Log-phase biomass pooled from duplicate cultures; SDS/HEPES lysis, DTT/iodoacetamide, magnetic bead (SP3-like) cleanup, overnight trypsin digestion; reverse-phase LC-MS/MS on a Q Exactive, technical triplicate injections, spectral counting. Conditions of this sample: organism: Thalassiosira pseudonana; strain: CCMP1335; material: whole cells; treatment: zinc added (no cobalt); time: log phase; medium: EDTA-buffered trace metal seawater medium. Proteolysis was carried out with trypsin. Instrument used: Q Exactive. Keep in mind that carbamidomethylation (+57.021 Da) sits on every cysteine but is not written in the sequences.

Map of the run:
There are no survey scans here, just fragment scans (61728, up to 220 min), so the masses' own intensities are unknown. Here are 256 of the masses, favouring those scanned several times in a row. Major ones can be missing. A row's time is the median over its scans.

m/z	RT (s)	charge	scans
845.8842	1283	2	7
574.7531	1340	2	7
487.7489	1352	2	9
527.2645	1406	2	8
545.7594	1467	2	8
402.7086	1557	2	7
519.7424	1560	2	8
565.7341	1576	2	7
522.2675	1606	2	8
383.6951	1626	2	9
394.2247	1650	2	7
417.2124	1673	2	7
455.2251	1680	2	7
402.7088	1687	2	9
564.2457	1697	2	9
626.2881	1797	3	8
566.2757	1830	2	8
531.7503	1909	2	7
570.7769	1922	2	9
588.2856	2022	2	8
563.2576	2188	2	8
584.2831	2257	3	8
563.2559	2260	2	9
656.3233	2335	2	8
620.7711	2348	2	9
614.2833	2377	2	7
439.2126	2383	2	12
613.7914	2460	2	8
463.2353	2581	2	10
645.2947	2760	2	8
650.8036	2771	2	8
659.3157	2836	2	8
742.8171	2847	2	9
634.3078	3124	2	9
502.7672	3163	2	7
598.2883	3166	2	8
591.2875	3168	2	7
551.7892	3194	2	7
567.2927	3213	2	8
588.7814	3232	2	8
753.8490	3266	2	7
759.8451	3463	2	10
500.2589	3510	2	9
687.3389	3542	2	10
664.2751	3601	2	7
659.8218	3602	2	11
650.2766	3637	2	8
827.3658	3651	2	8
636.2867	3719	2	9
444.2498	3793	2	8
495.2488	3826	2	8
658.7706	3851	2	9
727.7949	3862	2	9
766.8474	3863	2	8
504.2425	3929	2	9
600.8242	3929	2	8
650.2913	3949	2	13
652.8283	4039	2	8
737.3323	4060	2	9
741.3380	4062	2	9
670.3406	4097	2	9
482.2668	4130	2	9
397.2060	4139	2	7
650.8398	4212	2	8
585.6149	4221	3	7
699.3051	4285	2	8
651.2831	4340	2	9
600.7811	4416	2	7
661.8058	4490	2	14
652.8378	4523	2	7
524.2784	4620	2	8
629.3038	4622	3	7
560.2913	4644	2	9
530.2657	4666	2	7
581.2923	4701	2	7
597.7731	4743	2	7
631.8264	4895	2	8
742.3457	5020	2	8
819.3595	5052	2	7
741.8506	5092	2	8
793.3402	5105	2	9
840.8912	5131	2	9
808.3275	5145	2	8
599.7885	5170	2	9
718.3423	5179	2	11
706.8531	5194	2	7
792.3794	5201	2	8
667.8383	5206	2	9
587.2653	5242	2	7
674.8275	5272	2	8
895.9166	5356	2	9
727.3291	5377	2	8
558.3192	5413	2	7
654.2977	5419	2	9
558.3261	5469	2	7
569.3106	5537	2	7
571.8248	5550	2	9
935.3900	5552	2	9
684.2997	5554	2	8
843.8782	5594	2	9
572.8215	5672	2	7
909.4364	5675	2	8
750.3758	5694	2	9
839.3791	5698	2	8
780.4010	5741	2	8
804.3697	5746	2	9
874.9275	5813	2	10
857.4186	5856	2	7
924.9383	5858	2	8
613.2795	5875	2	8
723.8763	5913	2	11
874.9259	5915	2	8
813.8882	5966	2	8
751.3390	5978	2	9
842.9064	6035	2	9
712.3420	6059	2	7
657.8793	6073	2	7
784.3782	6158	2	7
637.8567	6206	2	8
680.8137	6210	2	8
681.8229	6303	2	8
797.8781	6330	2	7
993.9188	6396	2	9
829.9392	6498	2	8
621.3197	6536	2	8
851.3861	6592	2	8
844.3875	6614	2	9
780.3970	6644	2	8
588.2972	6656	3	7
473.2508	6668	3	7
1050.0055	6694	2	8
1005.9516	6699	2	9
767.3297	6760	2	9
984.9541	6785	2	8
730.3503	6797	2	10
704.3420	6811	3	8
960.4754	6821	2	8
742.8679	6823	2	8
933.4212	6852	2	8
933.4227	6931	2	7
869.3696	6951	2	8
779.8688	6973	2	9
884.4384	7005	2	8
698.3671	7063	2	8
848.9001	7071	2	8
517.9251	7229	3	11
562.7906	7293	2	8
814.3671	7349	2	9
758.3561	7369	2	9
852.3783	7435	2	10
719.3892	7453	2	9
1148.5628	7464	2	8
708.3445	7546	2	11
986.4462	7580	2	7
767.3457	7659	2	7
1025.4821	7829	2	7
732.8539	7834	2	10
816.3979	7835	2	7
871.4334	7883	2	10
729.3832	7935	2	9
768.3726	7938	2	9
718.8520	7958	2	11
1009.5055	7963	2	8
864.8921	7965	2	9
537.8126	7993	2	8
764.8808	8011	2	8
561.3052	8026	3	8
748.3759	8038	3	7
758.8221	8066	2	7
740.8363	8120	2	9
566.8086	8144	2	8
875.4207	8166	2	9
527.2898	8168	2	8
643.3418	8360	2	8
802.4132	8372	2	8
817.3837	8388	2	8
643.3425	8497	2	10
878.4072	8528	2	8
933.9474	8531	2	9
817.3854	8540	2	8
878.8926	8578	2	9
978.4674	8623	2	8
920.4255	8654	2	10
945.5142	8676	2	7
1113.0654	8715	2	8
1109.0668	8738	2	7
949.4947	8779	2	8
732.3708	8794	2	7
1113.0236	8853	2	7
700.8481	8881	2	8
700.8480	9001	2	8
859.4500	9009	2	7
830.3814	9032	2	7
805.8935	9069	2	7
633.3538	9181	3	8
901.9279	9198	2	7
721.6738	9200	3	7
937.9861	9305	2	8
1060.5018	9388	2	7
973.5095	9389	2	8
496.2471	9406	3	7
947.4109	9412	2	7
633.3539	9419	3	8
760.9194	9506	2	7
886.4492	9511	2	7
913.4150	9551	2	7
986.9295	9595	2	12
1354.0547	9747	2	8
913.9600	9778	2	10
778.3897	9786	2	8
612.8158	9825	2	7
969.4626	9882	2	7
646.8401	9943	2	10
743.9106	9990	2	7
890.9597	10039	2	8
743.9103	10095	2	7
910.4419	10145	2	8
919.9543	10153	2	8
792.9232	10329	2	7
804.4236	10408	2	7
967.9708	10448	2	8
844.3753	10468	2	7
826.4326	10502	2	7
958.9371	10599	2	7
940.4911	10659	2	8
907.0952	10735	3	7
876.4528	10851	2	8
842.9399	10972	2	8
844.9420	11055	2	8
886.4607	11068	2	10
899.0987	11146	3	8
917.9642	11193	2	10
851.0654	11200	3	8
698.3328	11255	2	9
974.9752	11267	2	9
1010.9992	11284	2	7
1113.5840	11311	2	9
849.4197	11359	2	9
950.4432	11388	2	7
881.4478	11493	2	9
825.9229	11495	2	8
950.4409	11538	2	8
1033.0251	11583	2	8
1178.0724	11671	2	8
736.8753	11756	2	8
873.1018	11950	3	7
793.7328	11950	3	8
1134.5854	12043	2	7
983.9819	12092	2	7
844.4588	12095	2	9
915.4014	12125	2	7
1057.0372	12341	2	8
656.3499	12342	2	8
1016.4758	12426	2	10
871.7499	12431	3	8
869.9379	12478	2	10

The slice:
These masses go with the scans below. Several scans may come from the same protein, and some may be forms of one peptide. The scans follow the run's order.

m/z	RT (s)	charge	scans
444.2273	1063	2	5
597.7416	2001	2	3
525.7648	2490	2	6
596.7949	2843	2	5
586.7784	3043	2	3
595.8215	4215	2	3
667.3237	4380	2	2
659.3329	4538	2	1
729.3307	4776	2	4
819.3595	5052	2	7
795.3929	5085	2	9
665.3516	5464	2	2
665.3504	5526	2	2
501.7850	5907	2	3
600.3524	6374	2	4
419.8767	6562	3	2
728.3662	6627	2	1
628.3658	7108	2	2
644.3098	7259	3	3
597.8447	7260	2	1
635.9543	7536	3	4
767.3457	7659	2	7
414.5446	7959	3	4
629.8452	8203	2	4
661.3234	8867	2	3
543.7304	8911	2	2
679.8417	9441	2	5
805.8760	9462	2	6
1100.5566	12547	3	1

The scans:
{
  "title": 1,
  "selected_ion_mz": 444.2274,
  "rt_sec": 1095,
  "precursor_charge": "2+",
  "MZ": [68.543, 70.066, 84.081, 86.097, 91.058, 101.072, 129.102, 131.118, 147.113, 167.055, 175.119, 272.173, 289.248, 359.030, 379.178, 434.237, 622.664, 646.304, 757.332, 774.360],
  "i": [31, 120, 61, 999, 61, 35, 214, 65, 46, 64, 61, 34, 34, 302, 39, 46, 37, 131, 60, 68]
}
What each peak is: -
Candidate: unknown

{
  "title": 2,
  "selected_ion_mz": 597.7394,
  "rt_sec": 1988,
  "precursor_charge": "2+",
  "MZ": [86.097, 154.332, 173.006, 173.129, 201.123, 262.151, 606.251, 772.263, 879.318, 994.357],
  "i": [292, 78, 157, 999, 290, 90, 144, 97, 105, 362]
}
What each peak is: 879.318 y7, 994.357 y8 +D, 201.123 b2 +SL, 772.263 b7-18, 173.129 a2, 86.097 imm L/I
Candidate: SLDDEDDETR
Reliability: tentative

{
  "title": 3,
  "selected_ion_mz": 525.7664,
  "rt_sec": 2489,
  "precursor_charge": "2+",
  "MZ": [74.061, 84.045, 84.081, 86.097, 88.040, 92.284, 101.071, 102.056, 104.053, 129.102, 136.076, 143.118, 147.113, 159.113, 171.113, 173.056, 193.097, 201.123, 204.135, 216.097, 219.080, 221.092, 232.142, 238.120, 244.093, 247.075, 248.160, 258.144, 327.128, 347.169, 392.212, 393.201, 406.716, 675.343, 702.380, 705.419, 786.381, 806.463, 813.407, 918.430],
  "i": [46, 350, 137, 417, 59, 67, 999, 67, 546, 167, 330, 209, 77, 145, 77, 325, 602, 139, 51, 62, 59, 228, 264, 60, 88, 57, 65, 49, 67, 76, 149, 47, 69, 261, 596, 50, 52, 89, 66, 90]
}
What each peak is: 147.113 y1 +K, 248.160 y2 +T, 392.212 y4 +GS, 702.380 y7 +PNV, 221.092 b2 +GY, 129.102 y1-18, 813.407 y8-17, 406.716 y8-18^2, 193.097 a2, 74.061 imm T, 84.045 imm Q-17, 84.081 imm K-17, 101.071 imm Q, 136.076 imm Y
Candidate: GYQPNVGSTK
Reliability: confident

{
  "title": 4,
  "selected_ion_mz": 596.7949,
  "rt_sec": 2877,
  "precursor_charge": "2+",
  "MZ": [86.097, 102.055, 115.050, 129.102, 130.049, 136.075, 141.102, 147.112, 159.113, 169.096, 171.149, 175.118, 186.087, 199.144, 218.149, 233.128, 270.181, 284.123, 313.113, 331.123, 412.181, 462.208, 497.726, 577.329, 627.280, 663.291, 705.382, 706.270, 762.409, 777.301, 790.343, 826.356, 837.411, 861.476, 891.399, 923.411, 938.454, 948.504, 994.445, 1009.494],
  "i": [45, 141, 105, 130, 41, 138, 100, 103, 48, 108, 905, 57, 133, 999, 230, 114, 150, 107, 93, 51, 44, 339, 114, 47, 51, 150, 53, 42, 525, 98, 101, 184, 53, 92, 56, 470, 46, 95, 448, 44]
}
What each peak is: 147.112 y1 +K, 218.149 y2 +A, 663.291 y6, 826.356 y7 +Y, 923.411 y8 +P, 462.208 y8^2, 994.445 y9 +A, 497.726 y9^2, 199.144 b2 +VV, 270.181 b3 +A, 129.102 y1-18, 171.149 a2, 141.102 int AP-28, 169.096 int AP, 706.270 int PYNSED, 102.055 imm E, 136.075 imm Y
Candidate: VVAPYNSEDAK
Reliability: confident
Likely also present: GGESVGQSTLTR, charge 2, m/z 596.30; its peaks: 115.050 b2, 175.118 y1, 331.123 b4, 577.329 y5, 762.409 y7, 861.476 y8, 948.504 y9

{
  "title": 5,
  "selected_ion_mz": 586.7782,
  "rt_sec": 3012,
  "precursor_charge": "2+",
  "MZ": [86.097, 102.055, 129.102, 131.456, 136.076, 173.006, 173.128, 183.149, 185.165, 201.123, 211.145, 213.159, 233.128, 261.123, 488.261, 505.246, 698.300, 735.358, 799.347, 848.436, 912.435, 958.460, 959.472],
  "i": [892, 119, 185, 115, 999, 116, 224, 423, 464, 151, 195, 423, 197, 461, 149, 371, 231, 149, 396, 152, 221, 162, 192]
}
What each peak is: 698.300 y6, 799.347 y7 +T, 912.435 y8 +L, 505.246 y9^2 +P, 261.123 b2 +YP, 129.102 y1-18, 848.436 y8-64, 233.128 a2, 183.149 int PL-28, 211.145 int PL, 86.097 imm L/I, 102.055 imm E, 136.076 imm Y
Candidate: YPLTTESSM(+15.99)K
Reliability: fairly confident

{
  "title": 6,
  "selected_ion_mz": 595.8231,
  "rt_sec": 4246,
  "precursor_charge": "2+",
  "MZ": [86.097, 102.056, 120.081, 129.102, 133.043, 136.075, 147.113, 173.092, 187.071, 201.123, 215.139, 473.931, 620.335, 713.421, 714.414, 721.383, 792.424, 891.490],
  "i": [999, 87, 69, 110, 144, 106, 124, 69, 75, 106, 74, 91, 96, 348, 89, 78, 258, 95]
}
What each peak is: 620.335 y6, 721.383 y7 +T, 792.424 y8 +A, 891.490 y9 +V, 187.071 b2 +EG, 102.056 a1, 173.092 int AT, 215.139 int TL, 86.097 imm L/I
Candidate: EGIVATSGSTLR
Reliability: fairly confident

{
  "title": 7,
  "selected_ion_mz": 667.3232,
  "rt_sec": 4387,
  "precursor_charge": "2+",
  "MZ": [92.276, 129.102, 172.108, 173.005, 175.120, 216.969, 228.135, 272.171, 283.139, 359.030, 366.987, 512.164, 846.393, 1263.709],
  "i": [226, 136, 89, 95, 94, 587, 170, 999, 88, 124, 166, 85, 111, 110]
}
What each peak is: 175.120 y1 +R, 272.171 y2 +P, 846.393 b8, 283.139 int PGQ
Candidate: DTPGQYIATDPR
Reliability: fairly confident

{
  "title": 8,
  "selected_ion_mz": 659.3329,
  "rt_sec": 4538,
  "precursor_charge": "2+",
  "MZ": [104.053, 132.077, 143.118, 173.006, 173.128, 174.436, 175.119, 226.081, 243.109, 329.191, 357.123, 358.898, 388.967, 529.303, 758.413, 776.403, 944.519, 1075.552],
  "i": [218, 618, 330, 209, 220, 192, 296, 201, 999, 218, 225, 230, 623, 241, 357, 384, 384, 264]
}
What each peak is: 175.119 y1 +R, 529.303 y5, 758.413 y7 +QT, 944.519 y9 +SV, 1075.552 y10 +M, 243.109 b2 +NQ, 226.081 b2-17, 357.123 b3-17, 104.053 imm M
Candidate: NQMSVQTPGSLR
Reliability: fairly confident

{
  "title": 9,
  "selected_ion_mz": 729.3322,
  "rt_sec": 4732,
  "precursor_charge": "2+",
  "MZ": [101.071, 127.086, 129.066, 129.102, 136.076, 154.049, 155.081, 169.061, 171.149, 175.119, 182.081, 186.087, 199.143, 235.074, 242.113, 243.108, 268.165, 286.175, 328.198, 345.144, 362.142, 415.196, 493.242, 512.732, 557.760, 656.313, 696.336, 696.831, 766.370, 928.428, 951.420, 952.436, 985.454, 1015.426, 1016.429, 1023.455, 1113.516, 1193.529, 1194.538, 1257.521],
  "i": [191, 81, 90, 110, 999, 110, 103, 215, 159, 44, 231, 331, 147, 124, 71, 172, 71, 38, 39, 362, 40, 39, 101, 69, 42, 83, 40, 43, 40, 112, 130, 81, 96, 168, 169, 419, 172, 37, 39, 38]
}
What each peak is: 182.081 y1 +Y, 345.144 y2 +Y, 186.087 b2 +GQ, 243.108 b3 +G, 985.454 b9, 1113.516 b10 +Q, 169.061 b2-17, 101.071 imm Q, 136.076 imm Y
Candidate: GQGLDKEEQQYY
Reliability: fairly confident

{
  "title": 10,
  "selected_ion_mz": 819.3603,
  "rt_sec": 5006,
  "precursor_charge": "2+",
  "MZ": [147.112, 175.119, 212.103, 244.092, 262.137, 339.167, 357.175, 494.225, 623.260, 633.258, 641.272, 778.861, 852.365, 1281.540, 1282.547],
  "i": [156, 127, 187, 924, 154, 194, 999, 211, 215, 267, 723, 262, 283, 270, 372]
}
What each peak is: 147.112 y1 +K, 262.137 y2 +D, 494.225 y4 +MT, 623.260 y5 +E, 852.365 y8 +SAA, 1281.540 y12, 641.272 y12^2, 244.092 b2 +QD, 357.175 b3 +L, 339.167 b3-18, 212.103 int PN, 1282.547 y12 isotope
Candidate: QDLPNAM(+15.99)SAAEMTDK
Reliability: confident

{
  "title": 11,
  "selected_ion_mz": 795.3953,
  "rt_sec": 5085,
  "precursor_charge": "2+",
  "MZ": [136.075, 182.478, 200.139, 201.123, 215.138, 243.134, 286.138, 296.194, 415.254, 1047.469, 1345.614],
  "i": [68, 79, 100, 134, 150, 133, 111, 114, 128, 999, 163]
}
What each peak is: 1047.469 y9, 201.123 b2 +IS, 415.254 b4 +LT, 296.194 b3-18, 215.138 int LT
Candidate: ISLTQPVCTQEGEK
Reliability: tentative

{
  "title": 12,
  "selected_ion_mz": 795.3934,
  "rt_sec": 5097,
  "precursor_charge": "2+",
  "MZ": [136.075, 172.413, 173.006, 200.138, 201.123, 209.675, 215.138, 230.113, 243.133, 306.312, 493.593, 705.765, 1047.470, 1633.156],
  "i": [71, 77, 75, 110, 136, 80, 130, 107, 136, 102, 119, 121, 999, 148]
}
What each peak is: 1047.470 y9, 201.123 b2 +IS, 215.138 int LT, 230.113 int TQ
Candidate: ISLTQPVCTQEGEK
Reliability: tentative

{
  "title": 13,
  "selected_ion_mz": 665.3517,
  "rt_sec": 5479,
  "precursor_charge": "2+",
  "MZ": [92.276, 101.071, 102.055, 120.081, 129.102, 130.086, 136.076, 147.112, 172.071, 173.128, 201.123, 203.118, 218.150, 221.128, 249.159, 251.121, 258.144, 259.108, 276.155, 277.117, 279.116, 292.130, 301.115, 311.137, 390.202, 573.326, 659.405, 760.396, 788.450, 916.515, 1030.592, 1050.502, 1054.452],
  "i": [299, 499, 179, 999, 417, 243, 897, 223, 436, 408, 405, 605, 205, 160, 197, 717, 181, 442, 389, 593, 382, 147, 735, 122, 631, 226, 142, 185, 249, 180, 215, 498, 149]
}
What each peak is: 147.112 y1 +K, 218.150 y2 +A, 659.405 y6, 788.450 y7 +E, 916.515 y8 +Q, 172.071 b2 +NG, 301.115 b3 +E, 129.102 y1-18, 130.086 y1-17, 201.123 y2-17, 101.071 imm Q, 102.055 imm E
Candidate: NGELQEVQTIAK
Reliability: confident

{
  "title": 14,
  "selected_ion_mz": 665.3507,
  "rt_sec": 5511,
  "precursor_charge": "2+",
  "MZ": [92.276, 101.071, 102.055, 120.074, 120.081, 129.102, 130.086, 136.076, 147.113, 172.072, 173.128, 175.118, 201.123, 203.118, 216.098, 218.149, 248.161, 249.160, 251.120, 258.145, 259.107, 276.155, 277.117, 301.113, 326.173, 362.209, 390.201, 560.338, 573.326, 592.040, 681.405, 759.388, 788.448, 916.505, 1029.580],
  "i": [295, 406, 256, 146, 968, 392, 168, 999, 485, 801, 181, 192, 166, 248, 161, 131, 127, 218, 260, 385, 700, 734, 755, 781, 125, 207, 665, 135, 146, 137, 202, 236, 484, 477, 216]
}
The same precursor as scan 13. Shared peaks include scan 13's b2, b3, y1, y2, y7 and y8.
What each peak is: 147.113 y1 +K, 218.149 y2 +A, 560.338 y5 +QTI, 788.448 y7 +EV, 916.505 y8 +Q, 172.072 b2 +NG, 301.113 b3 +E, 129.102 y1-18, 130.086 y1-17, 201.123 y2-17, 101.071 imm Q, 102.055 imm E
Candidate: NGELQEVQTIAK
Reliability: confident

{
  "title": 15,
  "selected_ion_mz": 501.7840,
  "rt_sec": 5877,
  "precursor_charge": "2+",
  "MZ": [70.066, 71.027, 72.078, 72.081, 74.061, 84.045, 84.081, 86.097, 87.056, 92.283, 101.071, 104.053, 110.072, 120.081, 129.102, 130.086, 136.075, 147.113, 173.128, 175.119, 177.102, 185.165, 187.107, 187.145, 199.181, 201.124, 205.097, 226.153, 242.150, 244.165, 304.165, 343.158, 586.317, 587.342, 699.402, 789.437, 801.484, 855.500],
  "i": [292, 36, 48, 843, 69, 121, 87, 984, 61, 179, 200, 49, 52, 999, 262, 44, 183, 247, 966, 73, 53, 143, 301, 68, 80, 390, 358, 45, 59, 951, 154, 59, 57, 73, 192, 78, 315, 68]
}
What each peak is: 147.113 y1 +K, 244.165 y2 +P, 586.317 y5 +QVD, 699.402 y6 +I, 855.500 y8 +GV, 205.097 b2 +FG, 304.165 b3 +V, 129.102 y1-18, 130.086 y1-17, 226.153 y2-18, 177.102 a2, 242.150 int IQ, 70.066 imm P, 72.081 imm V, 84.045 imm Q-17, 84.081 imm K-17, 86.097 imm L/I, 101.071 imm Q, 120.081 imm F
Candidate: FGVIQVDPK
Reliability: confident

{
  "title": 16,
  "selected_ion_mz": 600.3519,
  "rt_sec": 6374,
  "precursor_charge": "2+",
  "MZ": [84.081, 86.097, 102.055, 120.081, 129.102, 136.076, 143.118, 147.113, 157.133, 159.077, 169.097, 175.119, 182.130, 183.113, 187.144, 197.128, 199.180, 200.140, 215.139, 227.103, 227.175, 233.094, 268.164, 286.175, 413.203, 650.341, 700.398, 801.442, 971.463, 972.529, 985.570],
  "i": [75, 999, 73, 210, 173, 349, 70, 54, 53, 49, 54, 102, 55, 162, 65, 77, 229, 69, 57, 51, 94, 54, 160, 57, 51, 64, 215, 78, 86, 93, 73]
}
What each peak is: 175.119 y1 +R, 700.398 y6, 801.442 y7 +T, 985.570 y9 +AL, 215.139 b2 +LT, 286.175 b3 +A, 197.128 b2-18, 268.164 b3-18, 187.144 a2, 227.103 int PE, 86.097 imm L/I, 102.055 imm E
Candidate: LTALTPEVISR
Reliability: confident

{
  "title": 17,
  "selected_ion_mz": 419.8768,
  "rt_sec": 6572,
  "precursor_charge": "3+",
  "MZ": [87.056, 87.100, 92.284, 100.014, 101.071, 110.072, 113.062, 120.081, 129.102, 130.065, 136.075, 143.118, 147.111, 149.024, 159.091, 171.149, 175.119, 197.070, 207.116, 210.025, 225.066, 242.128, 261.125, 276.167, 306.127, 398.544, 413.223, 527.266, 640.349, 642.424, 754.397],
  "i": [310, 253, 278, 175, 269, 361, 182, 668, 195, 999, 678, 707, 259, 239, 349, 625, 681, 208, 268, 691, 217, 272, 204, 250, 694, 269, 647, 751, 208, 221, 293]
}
What each peak is: 175.119 y1 +R, 276.167 y2 +T, 413.223 y3 +H, 207.116 y3^2, 527.266 y4 +N, 640.349 y5 +I, 754.397 y6 +N, 306.127 a2, 398.544 prec-64^3, 87.056 imm N, 110.072 imm H, 159.091 imm W
Candidate: M(+15.99)WGLNINHTR
Reliability: confident

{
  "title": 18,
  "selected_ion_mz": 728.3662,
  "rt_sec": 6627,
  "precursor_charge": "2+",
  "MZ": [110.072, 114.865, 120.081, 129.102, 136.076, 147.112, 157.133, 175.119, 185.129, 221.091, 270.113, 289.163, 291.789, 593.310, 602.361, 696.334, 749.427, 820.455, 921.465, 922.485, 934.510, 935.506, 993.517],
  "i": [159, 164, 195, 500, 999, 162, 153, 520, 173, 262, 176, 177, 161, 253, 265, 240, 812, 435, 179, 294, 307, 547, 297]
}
What each peak is: 175.119 y1 +R, 289.163 y2 +N, 602.361 y5 +TVI, 749.427 y6 +F, 820.455 y7 +A, 934.510 y8 +N, 221.091 b2 +YG, 120.081 imm F, 136.076 imm Y
Candidate: YGETANAFTVINR
Reliability: confident

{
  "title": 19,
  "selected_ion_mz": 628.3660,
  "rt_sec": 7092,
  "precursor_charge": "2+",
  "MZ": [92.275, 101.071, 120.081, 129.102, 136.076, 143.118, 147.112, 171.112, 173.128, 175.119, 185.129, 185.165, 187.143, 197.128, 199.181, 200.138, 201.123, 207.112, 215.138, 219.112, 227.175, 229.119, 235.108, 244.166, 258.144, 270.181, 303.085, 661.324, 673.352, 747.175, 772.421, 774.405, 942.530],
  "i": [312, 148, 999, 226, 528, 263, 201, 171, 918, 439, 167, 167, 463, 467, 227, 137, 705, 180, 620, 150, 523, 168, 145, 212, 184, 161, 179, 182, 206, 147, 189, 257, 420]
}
What each peak is: 147.112 y1 +K, 244.166 y2 +P, 673.352 y7, 772.421 y8 +V, 942.530 y10 +GI, 215.138 b2 +IT, 129.102 y1-18, 197.128 b2-18, 187.143 a2, 258.144 int TVG, 270.181 int VGI
Candidate: ITVGIVGGSDLPK
Reliability: fairly confident

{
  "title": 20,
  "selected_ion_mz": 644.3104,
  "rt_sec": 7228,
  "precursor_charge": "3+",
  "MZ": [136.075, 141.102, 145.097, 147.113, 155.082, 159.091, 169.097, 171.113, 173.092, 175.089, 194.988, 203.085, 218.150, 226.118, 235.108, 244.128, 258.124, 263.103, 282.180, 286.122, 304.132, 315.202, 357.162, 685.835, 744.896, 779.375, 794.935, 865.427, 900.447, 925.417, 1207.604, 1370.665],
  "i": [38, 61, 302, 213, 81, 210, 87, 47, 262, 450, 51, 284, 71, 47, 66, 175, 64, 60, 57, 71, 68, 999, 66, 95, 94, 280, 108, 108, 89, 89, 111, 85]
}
What each peak is: 147.113 y1 +K, 218.150 y2 +A, 315.202 y3 +P, 1207.604 y11, 1370.665 y12 +Y, 685.835 y12^2, 203.085 b2 +MA, 304.132 b3 +T, 286.122 b3-18, 357.162 b4-18, 175.089 a2, 141.102 int PA-28, 145.097 int AT-28, 155.082 int AT-18, 169.097 int PA, 173.092 int AT, 226.118 int ATA-18, 244.128 int ATA, 258.124 int AW, 136.075 imm Y, 159.091 imm W
Candidate: MATAWYGHDNQIIDPAK
Reliability: confident

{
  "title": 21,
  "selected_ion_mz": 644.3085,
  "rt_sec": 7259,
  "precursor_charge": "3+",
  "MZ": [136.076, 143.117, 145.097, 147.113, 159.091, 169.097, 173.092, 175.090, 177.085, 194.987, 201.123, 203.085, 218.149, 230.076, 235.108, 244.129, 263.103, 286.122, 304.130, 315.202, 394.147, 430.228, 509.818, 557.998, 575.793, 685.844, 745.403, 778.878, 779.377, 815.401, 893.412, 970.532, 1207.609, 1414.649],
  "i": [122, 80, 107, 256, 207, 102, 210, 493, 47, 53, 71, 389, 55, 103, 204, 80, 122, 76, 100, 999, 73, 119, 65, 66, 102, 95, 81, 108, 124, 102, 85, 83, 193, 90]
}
Same precursor as scan 20. Recurring here: that scan's b2, b3, y1, y2, y3, y11 and y12^2.
What each peak is: 147.113 y1 +K, 218.149 y2 +A, 315.202 y3 +P, 430.228 y4 +D, 575.793 y10^2, 1207.609 y11 +G, 685.844 y12^2 +Y, 778.878 y13^2 +W, 203.085 b2 +MA, 304.130 b3 +T, 201.123 y2-17, 286.122 b3-18, 175.090 a2, 145.097 int AT-28, 169.097 int PA, 173.092 int AT, 230.076 int DN, 244.129 int ATA, 136.076 imm Y, 159.091 imm W, 779.377 y13^2 isotope
Candidate: MATAWYGHDNQIIDPAK
Reliability: confident

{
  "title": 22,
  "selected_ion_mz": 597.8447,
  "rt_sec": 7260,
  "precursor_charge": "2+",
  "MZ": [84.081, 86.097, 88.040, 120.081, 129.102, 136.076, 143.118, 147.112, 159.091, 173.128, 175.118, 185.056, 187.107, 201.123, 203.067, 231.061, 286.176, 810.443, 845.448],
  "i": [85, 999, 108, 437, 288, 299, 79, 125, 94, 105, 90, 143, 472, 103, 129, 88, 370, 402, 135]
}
What each peak is: 175.118 y1 +R, 810.443 y8, 187.107 b2 +SV, 286.176 b3 +V, 86.097 imm L/I, 88.040 imm D
Candidate: SVVVPLPDVGGR
Reliability: fairly confident

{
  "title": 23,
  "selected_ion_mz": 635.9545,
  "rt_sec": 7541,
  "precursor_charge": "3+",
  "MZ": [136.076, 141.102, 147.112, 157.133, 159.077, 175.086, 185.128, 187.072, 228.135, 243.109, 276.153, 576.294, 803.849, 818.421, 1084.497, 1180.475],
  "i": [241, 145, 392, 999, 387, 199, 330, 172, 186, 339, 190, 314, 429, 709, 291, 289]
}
What each peak is: 147.112 y1 +K, 276.153 y2 +E, 1180.475 y9, 803.849 y13^2, 187.072 b2 +DA, 159.077 a2
Candidate: DAINQAIDEEMERDEK
Reliability: fairly confident

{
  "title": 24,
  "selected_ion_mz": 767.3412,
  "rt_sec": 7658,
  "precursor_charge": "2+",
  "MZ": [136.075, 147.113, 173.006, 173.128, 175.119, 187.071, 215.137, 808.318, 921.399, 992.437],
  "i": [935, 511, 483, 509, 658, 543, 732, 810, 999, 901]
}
What each peak is: 175.119 y1 +R, 808.318 y6, 921.399 y7 +I, 992.437 y8 +A, 187.071 b2 +DA
Candidate: DAINQAIDEEMER
Reliability: fairly confident

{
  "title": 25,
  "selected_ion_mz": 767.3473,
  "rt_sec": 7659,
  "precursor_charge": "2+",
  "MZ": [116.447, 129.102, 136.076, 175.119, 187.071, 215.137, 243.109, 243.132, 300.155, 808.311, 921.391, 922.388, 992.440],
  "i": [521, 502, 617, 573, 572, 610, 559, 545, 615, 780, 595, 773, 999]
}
The same precursor as scan 24 and at about the same time. Shared peaks include that scan's b2, y1, y6, y7 and y8.
What each peak is: 175.119 y1 +R, 808.311 y6, 921.391 y7 +I, 992.440 y8 +A, 187.071 b2 +DA, 300.155 b3 +I, 243.109 int NQ
Candidate: DAINQAIDEEMER
Reliability: confident

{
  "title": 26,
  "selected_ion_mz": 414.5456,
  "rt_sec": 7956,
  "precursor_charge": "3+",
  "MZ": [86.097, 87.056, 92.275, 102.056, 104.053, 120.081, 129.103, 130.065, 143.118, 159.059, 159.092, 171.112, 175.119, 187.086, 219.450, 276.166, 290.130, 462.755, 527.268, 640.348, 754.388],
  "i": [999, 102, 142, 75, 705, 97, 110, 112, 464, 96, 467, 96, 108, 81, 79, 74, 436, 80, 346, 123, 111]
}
Relative to scan 17, this peptide measures about 15.99 Da lighter. Shared peaks include scan 17's y1, y2, y4, y5 and y6.
What each peak is: 175.119 y1 +R, 276.166 y2 +T, 527.268 y4 +NH, 640.348 y5 +I, 754.388 y6 +N, 462.755 y8^2 +GL, 290.130 a2, 143.118 int GL-28, 171.112 int GL, 86.097 imm L/I, 87.056 imm N, 104.053 imm M, 159.092 imm W
Candidate: MWGLNINHTR
Reliability: confident

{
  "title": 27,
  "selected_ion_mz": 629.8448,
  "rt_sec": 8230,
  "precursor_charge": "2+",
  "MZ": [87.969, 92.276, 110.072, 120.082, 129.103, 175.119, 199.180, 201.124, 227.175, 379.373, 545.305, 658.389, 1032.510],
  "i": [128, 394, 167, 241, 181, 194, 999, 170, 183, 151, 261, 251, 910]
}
What each peak is: 175.119 y1 +R, 545.305 y5, 658.389 y6 +L, 1032.510 y10, 227.175 b2 +II, 199.180 a2
Candidate: IIDGAMLGAIER
Reliability: fairly confident

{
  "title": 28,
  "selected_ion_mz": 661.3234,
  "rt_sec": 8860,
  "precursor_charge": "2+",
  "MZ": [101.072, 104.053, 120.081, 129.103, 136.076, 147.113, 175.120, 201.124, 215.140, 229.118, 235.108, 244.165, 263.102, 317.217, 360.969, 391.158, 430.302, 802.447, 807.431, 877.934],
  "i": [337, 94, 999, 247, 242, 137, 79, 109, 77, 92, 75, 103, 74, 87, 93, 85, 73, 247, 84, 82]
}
What each peak is: 147.113 y1 +K, 317.217 y3 +GI, 430.302 y4 +L, 802.447 y7 +WAD, 263.102 b2 +FD, 391.158 b3 +Q, 129.103 y1-18, 235.108 a2, 201.124 int DL-28, 229.118 int DL, 101.072 imm Q, 120.081 imm F
Candidate: FDQEWADLGIK
Reliability: confident

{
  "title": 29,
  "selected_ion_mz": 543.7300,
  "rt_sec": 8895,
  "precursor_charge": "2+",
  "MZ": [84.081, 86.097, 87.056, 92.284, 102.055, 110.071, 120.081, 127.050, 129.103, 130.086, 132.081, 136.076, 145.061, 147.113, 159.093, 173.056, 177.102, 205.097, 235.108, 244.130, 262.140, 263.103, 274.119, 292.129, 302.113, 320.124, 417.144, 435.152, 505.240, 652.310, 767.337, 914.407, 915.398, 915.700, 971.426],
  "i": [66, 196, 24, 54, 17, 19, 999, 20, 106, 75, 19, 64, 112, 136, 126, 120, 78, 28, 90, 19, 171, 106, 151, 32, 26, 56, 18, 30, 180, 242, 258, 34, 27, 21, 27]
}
What each peak is: -
Candidate: no peptide assigned

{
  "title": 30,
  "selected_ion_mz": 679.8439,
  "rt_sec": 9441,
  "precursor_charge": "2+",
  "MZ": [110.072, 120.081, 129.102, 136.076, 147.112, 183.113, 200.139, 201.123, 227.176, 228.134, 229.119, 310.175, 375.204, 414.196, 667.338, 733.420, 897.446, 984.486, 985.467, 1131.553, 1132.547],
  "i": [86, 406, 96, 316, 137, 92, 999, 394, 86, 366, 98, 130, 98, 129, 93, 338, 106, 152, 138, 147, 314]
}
What each peak is: 147.112 y1 +K, 310.175 y2 +Y, 667.338 y6, 897.446 y8 +MV, 984.486 y9 +S, 1131.553 y10 +F, 228.134 b2 +NL, 375.204 b3 +F, 129.102 y1-18, 200.139 a2, 120.081 imm F, 136.076 imm Y
Candidate: NLFSMVNSGVYK
Reliability: confident

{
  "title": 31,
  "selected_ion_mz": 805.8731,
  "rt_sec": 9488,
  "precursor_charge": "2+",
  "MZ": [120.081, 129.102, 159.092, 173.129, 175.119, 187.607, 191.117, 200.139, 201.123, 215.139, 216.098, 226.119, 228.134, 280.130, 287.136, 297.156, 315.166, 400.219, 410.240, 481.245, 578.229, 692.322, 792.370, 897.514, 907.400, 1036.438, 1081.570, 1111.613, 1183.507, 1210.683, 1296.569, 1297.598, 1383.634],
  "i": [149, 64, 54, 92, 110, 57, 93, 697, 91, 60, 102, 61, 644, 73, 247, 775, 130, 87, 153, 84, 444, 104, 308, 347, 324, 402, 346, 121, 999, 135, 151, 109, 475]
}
What each peak is: 175.119 y1 +R, 578.229 y5, 792.370 y7 +TL, 907.400 y8 +D, 1036.438 y9 +E, 1183.507 y10 +F, 1296.569 y11 +I, 1383.634 y12 +S, 692.322 y12^2, 228.134 b2 +NL, 315.166 b3 +S, 287.136 y2-17, 297.156 b3-18, 410.240 b4-18, 200.139 a2, 173.129 int LS-28, 201.123 int LS, 215.139 int TL, 120.081 imm F
Candidate: NLSIFEDTLGGCER
Reliability: fairly confident

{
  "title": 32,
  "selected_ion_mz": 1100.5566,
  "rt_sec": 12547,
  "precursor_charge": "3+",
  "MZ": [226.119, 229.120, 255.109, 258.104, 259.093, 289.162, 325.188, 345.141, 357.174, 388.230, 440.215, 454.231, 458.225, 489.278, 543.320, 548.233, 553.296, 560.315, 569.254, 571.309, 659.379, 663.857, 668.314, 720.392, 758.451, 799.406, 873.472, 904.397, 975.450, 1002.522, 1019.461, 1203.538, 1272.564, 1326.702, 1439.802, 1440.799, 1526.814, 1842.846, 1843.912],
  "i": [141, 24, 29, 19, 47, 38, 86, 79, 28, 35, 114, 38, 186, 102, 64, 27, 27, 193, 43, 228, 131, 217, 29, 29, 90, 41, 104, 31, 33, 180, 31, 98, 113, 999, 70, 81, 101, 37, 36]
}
What each peak is: 289.162 y2 +NR, 388.230 y3 +V, 489.278 y4 +T, 560.315 y5 +A, 659.379 y6 +V, 758.451 y7 +V, 873.472 y8 +D, 1002.522 y9 +E, 1326.702 y12 +PQV, 663.857 y12^2, 720.392 y13^2 +L, 1526.814 y14 +S, 458.225 b5, 571.309 b6 +I, 799.406 b8 +PM, 325.188 b4-18, 440.215 b5-18, 553.296 b6-18, 1842.846 b18-18, 226.119 int PQ, 229.120 int DI, 345.141 int TGAD, 357.174 int LEN, 454.231 int PQVE, 548.233 int PYATD, 569.254 int PQVED
Candidate: ITGADIPMPYATDLENASLPQVEDVVATVNR
Reliability: fairly confident

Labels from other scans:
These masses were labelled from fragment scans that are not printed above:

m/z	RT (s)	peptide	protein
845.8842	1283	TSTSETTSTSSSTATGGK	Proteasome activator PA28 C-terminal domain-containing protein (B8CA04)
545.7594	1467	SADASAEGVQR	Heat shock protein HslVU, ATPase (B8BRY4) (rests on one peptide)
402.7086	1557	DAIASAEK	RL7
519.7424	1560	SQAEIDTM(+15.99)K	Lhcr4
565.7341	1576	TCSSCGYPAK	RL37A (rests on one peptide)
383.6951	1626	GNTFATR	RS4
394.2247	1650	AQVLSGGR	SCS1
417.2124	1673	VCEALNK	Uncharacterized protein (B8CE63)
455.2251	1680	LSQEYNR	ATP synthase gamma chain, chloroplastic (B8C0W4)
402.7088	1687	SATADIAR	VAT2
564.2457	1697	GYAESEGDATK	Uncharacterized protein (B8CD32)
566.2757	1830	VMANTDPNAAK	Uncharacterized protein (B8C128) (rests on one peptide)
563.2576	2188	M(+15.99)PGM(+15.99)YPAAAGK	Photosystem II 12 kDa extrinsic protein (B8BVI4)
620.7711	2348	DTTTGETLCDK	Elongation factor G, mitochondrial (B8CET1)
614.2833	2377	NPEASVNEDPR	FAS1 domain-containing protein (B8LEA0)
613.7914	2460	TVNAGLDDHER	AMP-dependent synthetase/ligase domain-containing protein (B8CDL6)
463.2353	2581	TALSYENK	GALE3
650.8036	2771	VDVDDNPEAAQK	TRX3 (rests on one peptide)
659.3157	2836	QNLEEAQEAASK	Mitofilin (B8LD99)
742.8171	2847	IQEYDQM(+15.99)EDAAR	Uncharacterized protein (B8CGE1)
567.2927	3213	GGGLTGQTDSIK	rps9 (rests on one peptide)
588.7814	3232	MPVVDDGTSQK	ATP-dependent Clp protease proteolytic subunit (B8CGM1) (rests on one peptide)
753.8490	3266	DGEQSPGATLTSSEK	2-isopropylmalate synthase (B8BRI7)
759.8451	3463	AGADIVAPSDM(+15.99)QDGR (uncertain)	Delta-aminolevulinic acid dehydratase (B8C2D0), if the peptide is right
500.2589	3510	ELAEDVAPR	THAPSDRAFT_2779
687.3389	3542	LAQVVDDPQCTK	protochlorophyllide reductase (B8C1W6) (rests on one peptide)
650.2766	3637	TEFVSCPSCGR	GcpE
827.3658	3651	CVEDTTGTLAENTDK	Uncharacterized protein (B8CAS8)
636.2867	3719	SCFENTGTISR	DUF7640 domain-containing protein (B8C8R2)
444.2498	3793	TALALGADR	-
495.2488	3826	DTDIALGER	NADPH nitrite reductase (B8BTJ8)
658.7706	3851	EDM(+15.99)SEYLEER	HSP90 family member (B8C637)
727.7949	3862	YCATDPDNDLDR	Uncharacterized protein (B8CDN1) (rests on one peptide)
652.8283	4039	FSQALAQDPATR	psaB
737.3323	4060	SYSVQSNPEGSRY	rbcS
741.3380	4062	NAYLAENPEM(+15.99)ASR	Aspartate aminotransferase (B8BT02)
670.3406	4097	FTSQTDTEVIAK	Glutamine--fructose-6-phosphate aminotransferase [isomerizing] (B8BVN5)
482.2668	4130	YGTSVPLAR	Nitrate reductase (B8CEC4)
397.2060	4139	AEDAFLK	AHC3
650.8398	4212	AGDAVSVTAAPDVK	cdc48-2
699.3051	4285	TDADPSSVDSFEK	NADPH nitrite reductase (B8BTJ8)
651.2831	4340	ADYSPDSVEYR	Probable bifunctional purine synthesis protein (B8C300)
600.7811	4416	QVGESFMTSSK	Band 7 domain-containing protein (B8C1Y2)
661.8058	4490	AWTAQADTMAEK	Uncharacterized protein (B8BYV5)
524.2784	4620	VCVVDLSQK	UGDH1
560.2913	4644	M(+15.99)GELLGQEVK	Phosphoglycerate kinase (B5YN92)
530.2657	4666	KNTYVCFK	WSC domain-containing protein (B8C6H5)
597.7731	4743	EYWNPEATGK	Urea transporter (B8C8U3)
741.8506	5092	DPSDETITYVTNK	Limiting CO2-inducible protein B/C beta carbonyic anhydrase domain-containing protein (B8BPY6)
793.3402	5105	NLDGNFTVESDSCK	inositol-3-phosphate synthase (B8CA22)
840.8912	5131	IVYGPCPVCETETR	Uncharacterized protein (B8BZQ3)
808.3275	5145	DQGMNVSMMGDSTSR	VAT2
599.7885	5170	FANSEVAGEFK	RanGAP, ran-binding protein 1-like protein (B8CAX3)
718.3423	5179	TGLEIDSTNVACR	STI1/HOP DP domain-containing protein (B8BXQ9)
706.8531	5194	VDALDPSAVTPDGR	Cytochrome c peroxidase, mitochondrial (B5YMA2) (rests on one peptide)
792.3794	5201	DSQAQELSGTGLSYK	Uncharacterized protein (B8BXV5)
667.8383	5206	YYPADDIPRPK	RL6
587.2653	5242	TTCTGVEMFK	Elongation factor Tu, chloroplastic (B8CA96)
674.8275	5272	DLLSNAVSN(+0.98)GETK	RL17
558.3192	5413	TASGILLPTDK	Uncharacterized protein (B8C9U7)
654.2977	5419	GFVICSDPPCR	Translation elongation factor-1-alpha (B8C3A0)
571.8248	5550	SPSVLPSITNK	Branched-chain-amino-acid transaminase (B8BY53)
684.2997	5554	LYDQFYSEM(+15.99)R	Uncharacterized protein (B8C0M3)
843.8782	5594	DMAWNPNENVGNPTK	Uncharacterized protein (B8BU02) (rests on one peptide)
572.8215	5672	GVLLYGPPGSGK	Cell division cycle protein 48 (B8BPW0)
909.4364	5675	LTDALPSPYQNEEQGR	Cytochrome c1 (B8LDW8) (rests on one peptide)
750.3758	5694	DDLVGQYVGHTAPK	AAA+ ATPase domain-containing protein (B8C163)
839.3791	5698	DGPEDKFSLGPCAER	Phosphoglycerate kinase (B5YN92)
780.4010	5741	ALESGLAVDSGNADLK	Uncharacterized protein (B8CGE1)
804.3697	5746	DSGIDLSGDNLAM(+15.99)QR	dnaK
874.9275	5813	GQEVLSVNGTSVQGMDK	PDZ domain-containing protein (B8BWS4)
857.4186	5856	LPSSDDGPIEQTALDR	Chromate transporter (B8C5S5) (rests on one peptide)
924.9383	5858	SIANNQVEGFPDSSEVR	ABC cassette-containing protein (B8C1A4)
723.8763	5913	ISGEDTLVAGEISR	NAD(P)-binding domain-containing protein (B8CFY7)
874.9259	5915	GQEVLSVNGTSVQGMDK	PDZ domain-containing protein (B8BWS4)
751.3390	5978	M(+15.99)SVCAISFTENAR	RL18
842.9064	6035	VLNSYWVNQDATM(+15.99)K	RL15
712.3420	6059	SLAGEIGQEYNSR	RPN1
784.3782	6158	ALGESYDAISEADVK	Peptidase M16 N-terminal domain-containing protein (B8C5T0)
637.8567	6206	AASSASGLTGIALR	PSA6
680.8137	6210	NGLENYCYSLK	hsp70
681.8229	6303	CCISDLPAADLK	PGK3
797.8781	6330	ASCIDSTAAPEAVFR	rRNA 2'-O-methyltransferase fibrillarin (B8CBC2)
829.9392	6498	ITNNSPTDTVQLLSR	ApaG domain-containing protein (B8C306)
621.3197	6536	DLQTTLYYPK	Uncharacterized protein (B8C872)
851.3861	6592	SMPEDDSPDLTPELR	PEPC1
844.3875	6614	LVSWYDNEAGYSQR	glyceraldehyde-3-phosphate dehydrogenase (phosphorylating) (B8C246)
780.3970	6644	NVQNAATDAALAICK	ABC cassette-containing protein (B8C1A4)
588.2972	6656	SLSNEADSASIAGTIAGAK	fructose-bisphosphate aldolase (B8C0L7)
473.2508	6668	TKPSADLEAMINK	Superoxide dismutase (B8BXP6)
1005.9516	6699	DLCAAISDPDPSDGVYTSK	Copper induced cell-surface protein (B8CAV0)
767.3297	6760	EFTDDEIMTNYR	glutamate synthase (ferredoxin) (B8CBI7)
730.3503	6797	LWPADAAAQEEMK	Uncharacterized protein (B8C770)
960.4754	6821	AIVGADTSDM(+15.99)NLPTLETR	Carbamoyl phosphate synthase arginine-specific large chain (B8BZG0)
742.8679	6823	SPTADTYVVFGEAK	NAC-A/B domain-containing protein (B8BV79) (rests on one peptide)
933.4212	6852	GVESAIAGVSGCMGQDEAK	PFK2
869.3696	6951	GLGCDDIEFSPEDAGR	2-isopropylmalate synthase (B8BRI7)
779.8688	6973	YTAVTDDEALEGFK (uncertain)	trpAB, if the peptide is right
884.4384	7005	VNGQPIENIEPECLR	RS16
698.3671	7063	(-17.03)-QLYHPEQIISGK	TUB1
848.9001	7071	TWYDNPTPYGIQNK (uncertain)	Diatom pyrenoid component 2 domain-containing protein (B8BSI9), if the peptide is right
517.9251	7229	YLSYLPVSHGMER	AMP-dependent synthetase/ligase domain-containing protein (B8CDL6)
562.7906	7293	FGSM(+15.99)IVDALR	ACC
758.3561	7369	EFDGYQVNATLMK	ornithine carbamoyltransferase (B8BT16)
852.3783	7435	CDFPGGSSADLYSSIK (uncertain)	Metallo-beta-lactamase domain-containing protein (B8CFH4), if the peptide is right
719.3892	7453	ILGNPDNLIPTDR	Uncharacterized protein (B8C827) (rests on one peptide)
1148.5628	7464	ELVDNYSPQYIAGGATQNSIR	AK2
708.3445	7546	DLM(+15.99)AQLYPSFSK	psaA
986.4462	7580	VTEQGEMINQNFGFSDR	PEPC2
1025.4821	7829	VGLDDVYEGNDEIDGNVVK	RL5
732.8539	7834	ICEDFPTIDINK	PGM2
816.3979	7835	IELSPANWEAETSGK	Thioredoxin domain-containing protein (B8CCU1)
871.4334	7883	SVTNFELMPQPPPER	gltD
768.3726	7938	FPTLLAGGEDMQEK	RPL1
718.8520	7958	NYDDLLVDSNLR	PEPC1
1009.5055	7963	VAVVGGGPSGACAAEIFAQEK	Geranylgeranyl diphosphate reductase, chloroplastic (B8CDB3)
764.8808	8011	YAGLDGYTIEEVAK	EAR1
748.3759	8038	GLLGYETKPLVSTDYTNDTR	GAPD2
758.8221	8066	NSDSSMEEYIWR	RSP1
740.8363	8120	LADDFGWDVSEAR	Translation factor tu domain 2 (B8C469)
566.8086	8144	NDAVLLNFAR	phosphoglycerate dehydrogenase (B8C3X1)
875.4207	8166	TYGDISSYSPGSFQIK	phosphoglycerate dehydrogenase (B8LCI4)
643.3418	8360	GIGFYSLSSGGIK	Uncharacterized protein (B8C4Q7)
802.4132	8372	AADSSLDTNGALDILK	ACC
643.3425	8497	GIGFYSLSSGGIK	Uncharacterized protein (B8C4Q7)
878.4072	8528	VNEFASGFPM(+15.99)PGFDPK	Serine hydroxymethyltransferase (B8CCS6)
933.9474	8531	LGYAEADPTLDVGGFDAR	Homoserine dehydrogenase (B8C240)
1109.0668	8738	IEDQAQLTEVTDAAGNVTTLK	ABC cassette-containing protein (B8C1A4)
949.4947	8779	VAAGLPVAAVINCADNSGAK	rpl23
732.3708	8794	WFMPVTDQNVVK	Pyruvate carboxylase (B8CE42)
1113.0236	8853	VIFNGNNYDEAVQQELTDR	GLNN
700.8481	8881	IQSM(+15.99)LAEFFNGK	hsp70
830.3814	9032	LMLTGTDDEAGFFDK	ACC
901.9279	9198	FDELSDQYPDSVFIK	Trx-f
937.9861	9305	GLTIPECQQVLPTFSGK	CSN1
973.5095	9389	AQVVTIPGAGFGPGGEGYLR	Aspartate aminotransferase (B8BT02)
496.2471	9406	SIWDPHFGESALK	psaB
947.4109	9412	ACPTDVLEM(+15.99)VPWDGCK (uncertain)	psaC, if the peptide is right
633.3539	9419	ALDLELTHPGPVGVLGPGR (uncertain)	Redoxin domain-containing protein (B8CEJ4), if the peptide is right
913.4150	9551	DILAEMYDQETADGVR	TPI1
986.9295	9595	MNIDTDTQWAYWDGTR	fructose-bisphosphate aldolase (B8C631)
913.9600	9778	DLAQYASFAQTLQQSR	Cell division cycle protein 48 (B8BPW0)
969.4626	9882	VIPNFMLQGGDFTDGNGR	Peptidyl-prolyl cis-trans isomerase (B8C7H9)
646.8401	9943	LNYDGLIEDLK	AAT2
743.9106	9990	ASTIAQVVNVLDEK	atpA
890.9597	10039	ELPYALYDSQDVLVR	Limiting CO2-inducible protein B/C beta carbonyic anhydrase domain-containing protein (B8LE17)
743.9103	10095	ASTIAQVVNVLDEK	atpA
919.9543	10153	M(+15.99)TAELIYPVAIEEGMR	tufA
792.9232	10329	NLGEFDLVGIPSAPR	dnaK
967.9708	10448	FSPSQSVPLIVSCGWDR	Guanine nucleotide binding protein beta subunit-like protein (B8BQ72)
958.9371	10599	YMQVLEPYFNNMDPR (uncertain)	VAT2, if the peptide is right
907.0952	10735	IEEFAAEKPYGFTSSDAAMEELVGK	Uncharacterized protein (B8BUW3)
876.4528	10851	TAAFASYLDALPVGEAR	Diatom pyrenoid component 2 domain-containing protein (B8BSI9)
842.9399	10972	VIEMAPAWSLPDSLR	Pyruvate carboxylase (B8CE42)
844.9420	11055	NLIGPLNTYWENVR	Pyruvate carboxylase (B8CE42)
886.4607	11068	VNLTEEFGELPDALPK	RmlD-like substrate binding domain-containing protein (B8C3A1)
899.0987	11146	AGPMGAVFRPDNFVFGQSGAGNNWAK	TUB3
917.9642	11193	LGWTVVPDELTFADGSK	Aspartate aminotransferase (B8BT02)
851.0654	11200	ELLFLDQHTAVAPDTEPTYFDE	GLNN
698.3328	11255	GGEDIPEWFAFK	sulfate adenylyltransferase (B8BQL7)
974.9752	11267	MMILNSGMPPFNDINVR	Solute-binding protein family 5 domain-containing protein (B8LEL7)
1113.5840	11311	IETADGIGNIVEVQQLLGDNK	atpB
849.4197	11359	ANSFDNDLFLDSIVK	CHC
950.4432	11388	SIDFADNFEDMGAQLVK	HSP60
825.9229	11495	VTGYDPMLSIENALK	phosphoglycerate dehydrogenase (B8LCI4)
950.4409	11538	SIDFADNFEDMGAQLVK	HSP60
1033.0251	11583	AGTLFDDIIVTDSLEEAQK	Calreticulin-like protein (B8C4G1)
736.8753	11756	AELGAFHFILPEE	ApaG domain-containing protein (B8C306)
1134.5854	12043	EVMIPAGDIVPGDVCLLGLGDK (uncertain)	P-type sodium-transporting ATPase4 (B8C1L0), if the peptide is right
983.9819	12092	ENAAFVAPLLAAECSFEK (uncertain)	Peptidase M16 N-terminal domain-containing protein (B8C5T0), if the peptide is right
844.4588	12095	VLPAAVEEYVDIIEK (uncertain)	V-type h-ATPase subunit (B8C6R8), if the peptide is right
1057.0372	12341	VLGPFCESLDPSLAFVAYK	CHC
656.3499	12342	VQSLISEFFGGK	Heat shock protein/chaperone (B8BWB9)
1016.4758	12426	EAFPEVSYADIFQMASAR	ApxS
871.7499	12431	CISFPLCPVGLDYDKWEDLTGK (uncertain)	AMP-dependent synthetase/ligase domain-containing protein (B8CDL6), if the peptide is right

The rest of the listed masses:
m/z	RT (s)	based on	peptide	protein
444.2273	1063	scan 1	not assigned	-
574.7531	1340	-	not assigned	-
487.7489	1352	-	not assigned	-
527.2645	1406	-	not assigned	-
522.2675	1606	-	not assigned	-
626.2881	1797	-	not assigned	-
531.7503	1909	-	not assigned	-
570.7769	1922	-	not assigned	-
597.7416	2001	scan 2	SLDDEDDETR (uncertain)	COP4, if the peptide is right
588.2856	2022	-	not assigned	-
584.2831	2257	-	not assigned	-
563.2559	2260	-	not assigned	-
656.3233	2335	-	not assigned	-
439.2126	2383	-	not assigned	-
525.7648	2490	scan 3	GYQPNVGSTK	Nodulation protein E (B8CGL7)
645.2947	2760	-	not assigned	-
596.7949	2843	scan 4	VVAPYNSEDAK	PDHB1
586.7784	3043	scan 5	YPLTTESSM(+15.99)K	RL23a
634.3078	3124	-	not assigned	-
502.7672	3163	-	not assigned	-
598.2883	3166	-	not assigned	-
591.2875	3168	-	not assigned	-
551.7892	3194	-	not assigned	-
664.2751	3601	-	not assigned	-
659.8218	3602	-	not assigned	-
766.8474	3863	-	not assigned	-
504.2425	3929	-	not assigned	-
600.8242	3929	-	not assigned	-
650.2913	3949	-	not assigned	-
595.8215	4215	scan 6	EGIVATSGSTLR	Spliceosome associated factor 3b, subunit 3 130kD spliceosome associated protein (B5YNU8)
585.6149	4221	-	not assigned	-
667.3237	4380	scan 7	DTPGQYIATDPR	Spliceosome associated factor 3b, subunit 3 130kD spliceosome associated protein (B5YNU8)
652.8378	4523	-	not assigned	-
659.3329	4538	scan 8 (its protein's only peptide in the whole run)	NQMSVQTPGSLR	Rhodanese domain-containing protein (B8C7A2) (rests on one peptide)
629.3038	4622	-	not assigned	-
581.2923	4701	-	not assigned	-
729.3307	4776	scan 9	GQGLDKEEQQYY	Uncharacterized protein (B8C0D9)
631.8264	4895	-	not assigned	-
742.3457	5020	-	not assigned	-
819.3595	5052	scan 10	QDLPNAM(+15.99)SAAEMTDK	ARF3
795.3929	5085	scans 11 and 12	ISLTQPVCTQEGEK (uncertain)	protein-synthesizing GTPase (B5YNZ5), if the peptide is right
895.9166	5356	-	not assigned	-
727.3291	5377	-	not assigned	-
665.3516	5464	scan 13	NGELQEVQTIAK	PMM1
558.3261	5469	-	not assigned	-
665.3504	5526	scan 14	NGELQEVQTIAK	PMM1
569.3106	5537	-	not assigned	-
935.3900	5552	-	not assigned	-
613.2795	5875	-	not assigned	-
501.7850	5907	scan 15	FGVIQVDPK	COP4
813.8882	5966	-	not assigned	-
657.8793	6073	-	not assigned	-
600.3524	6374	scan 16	LTALTPEVISR	protein-synthesizing GTPase (B5YNZ5)
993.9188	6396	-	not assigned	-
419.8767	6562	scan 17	M(+15.99)WGLNINHTR	Uncharacterized protein (B8C0D9)
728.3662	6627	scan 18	YGETANAFTVINR	COP4
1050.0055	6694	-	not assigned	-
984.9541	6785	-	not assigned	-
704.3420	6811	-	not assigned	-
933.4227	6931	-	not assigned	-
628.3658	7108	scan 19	ITVGIVGGSDLPK	PMM1
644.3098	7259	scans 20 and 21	MATAWYGHDNQIIDPAK	Uncharacterized protein (B8C0D9)
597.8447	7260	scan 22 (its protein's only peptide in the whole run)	SVVVPLPDVGGR	AAA+ ATPase domain-containing protein (B8LEX1) (rests on one peptide)
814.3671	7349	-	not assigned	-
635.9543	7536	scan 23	DAINQAIDEEMERDEK	PDHB1
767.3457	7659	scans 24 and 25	DAINQAIDEEMER	PDHB1
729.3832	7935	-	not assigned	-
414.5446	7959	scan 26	MWGLNINHTR	Uncharacterized protein (B8C0D9)
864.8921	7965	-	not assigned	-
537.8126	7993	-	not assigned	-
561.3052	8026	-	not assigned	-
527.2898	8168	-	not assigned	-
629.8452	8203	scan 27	IIDGAMLGAIER	COP4
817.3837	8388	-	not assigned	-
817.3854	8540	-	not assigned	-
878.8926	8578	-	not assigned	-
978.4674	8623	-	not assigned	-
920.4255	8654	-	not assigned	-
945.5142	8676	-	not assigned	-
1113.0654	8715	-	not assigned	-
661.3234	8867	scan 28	FDQEWADLGIK	Nodulation protein E (B8CGL7)
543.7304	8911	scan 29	not assigned	-
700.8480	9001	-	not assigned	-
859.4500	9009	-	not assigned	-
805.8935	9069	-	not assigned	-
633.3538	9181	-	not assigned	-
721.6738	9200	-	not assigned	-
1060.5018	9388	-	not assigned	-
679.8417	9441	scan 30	NLFSMVNSGVYK	Uncharacterized protein (B8C0D9)
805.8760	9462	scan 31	NLSIFEDTLGGCER	Uncharacterized protein (B8C0D9)
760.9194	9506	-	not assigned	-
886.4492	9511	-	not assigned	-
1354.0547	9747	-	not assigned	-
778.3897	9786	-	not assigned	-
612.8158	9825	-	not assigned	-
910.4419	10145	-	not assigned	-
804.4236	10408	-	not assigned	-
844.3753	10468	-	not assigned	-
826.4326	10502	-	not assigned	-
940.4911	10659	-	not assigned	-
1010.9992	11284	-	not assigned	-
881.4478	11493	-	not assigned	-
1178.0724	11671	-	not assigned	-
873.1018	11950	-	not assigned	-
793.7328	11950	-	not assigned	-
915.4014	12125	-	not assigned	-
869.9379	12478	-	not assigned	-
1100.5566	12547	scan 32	ITGADIPMPYATDLENASLPQVEDVVATVNR	PDHB1

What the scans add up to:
- Scans 3 and 28: 2 peptides of Nodulation protein E (THAPSDRAFT_12152, B8CGL7, Thalassiosira pseudonana). These scans cover residues 37-47 and 332-341 of its 419 residues.
- Scans 4, 23, 24, 25 and 32: 4 peptides of Pyruvate dehydrogenase E1 component subunit beta (PDHB1, B8LC08, Thalassiosira pseudonana). These scans cover residues 10-25, 147-157 and 298-328 of its 336 residues.
- Scans 6 and 7: 2 peptides of Spliceosome associated factor 3b, subunit 3 130kD spliceosome associated protein (THAPS_35239, B5YNU8, Thalassiosira pseudonana). These scans cover residues 58-69 and 740-751 of its 1212 residues.
- Scans 9, 17, 20, 21, 26, 30 and 31: 5 peptides of Uncharacterized protein (THAPSDRAFT_4820, B8C0D9, Thalassiosira pseudonana). These scans cover residues 90-101, 180-189, 194-210, 293-306 and 397-408 of its 408 residues.
- Scans 13, 14 and 19: 2 peptides of Phosphomannomutase (PMM1, B8BZK1, Thalassiosira pseudonana). These scans cover residues 41-53 and 80-91 of its 249 residues.
- Scans 15, 18 and 27: 3 peptides of Coatomer subunit gamma (COP4, B8CB37, Thalassiosira pseudonana). These scans cover residues 160-171, 730-742 and 759-767 of its 908 residues. Scan 2 may belong here too.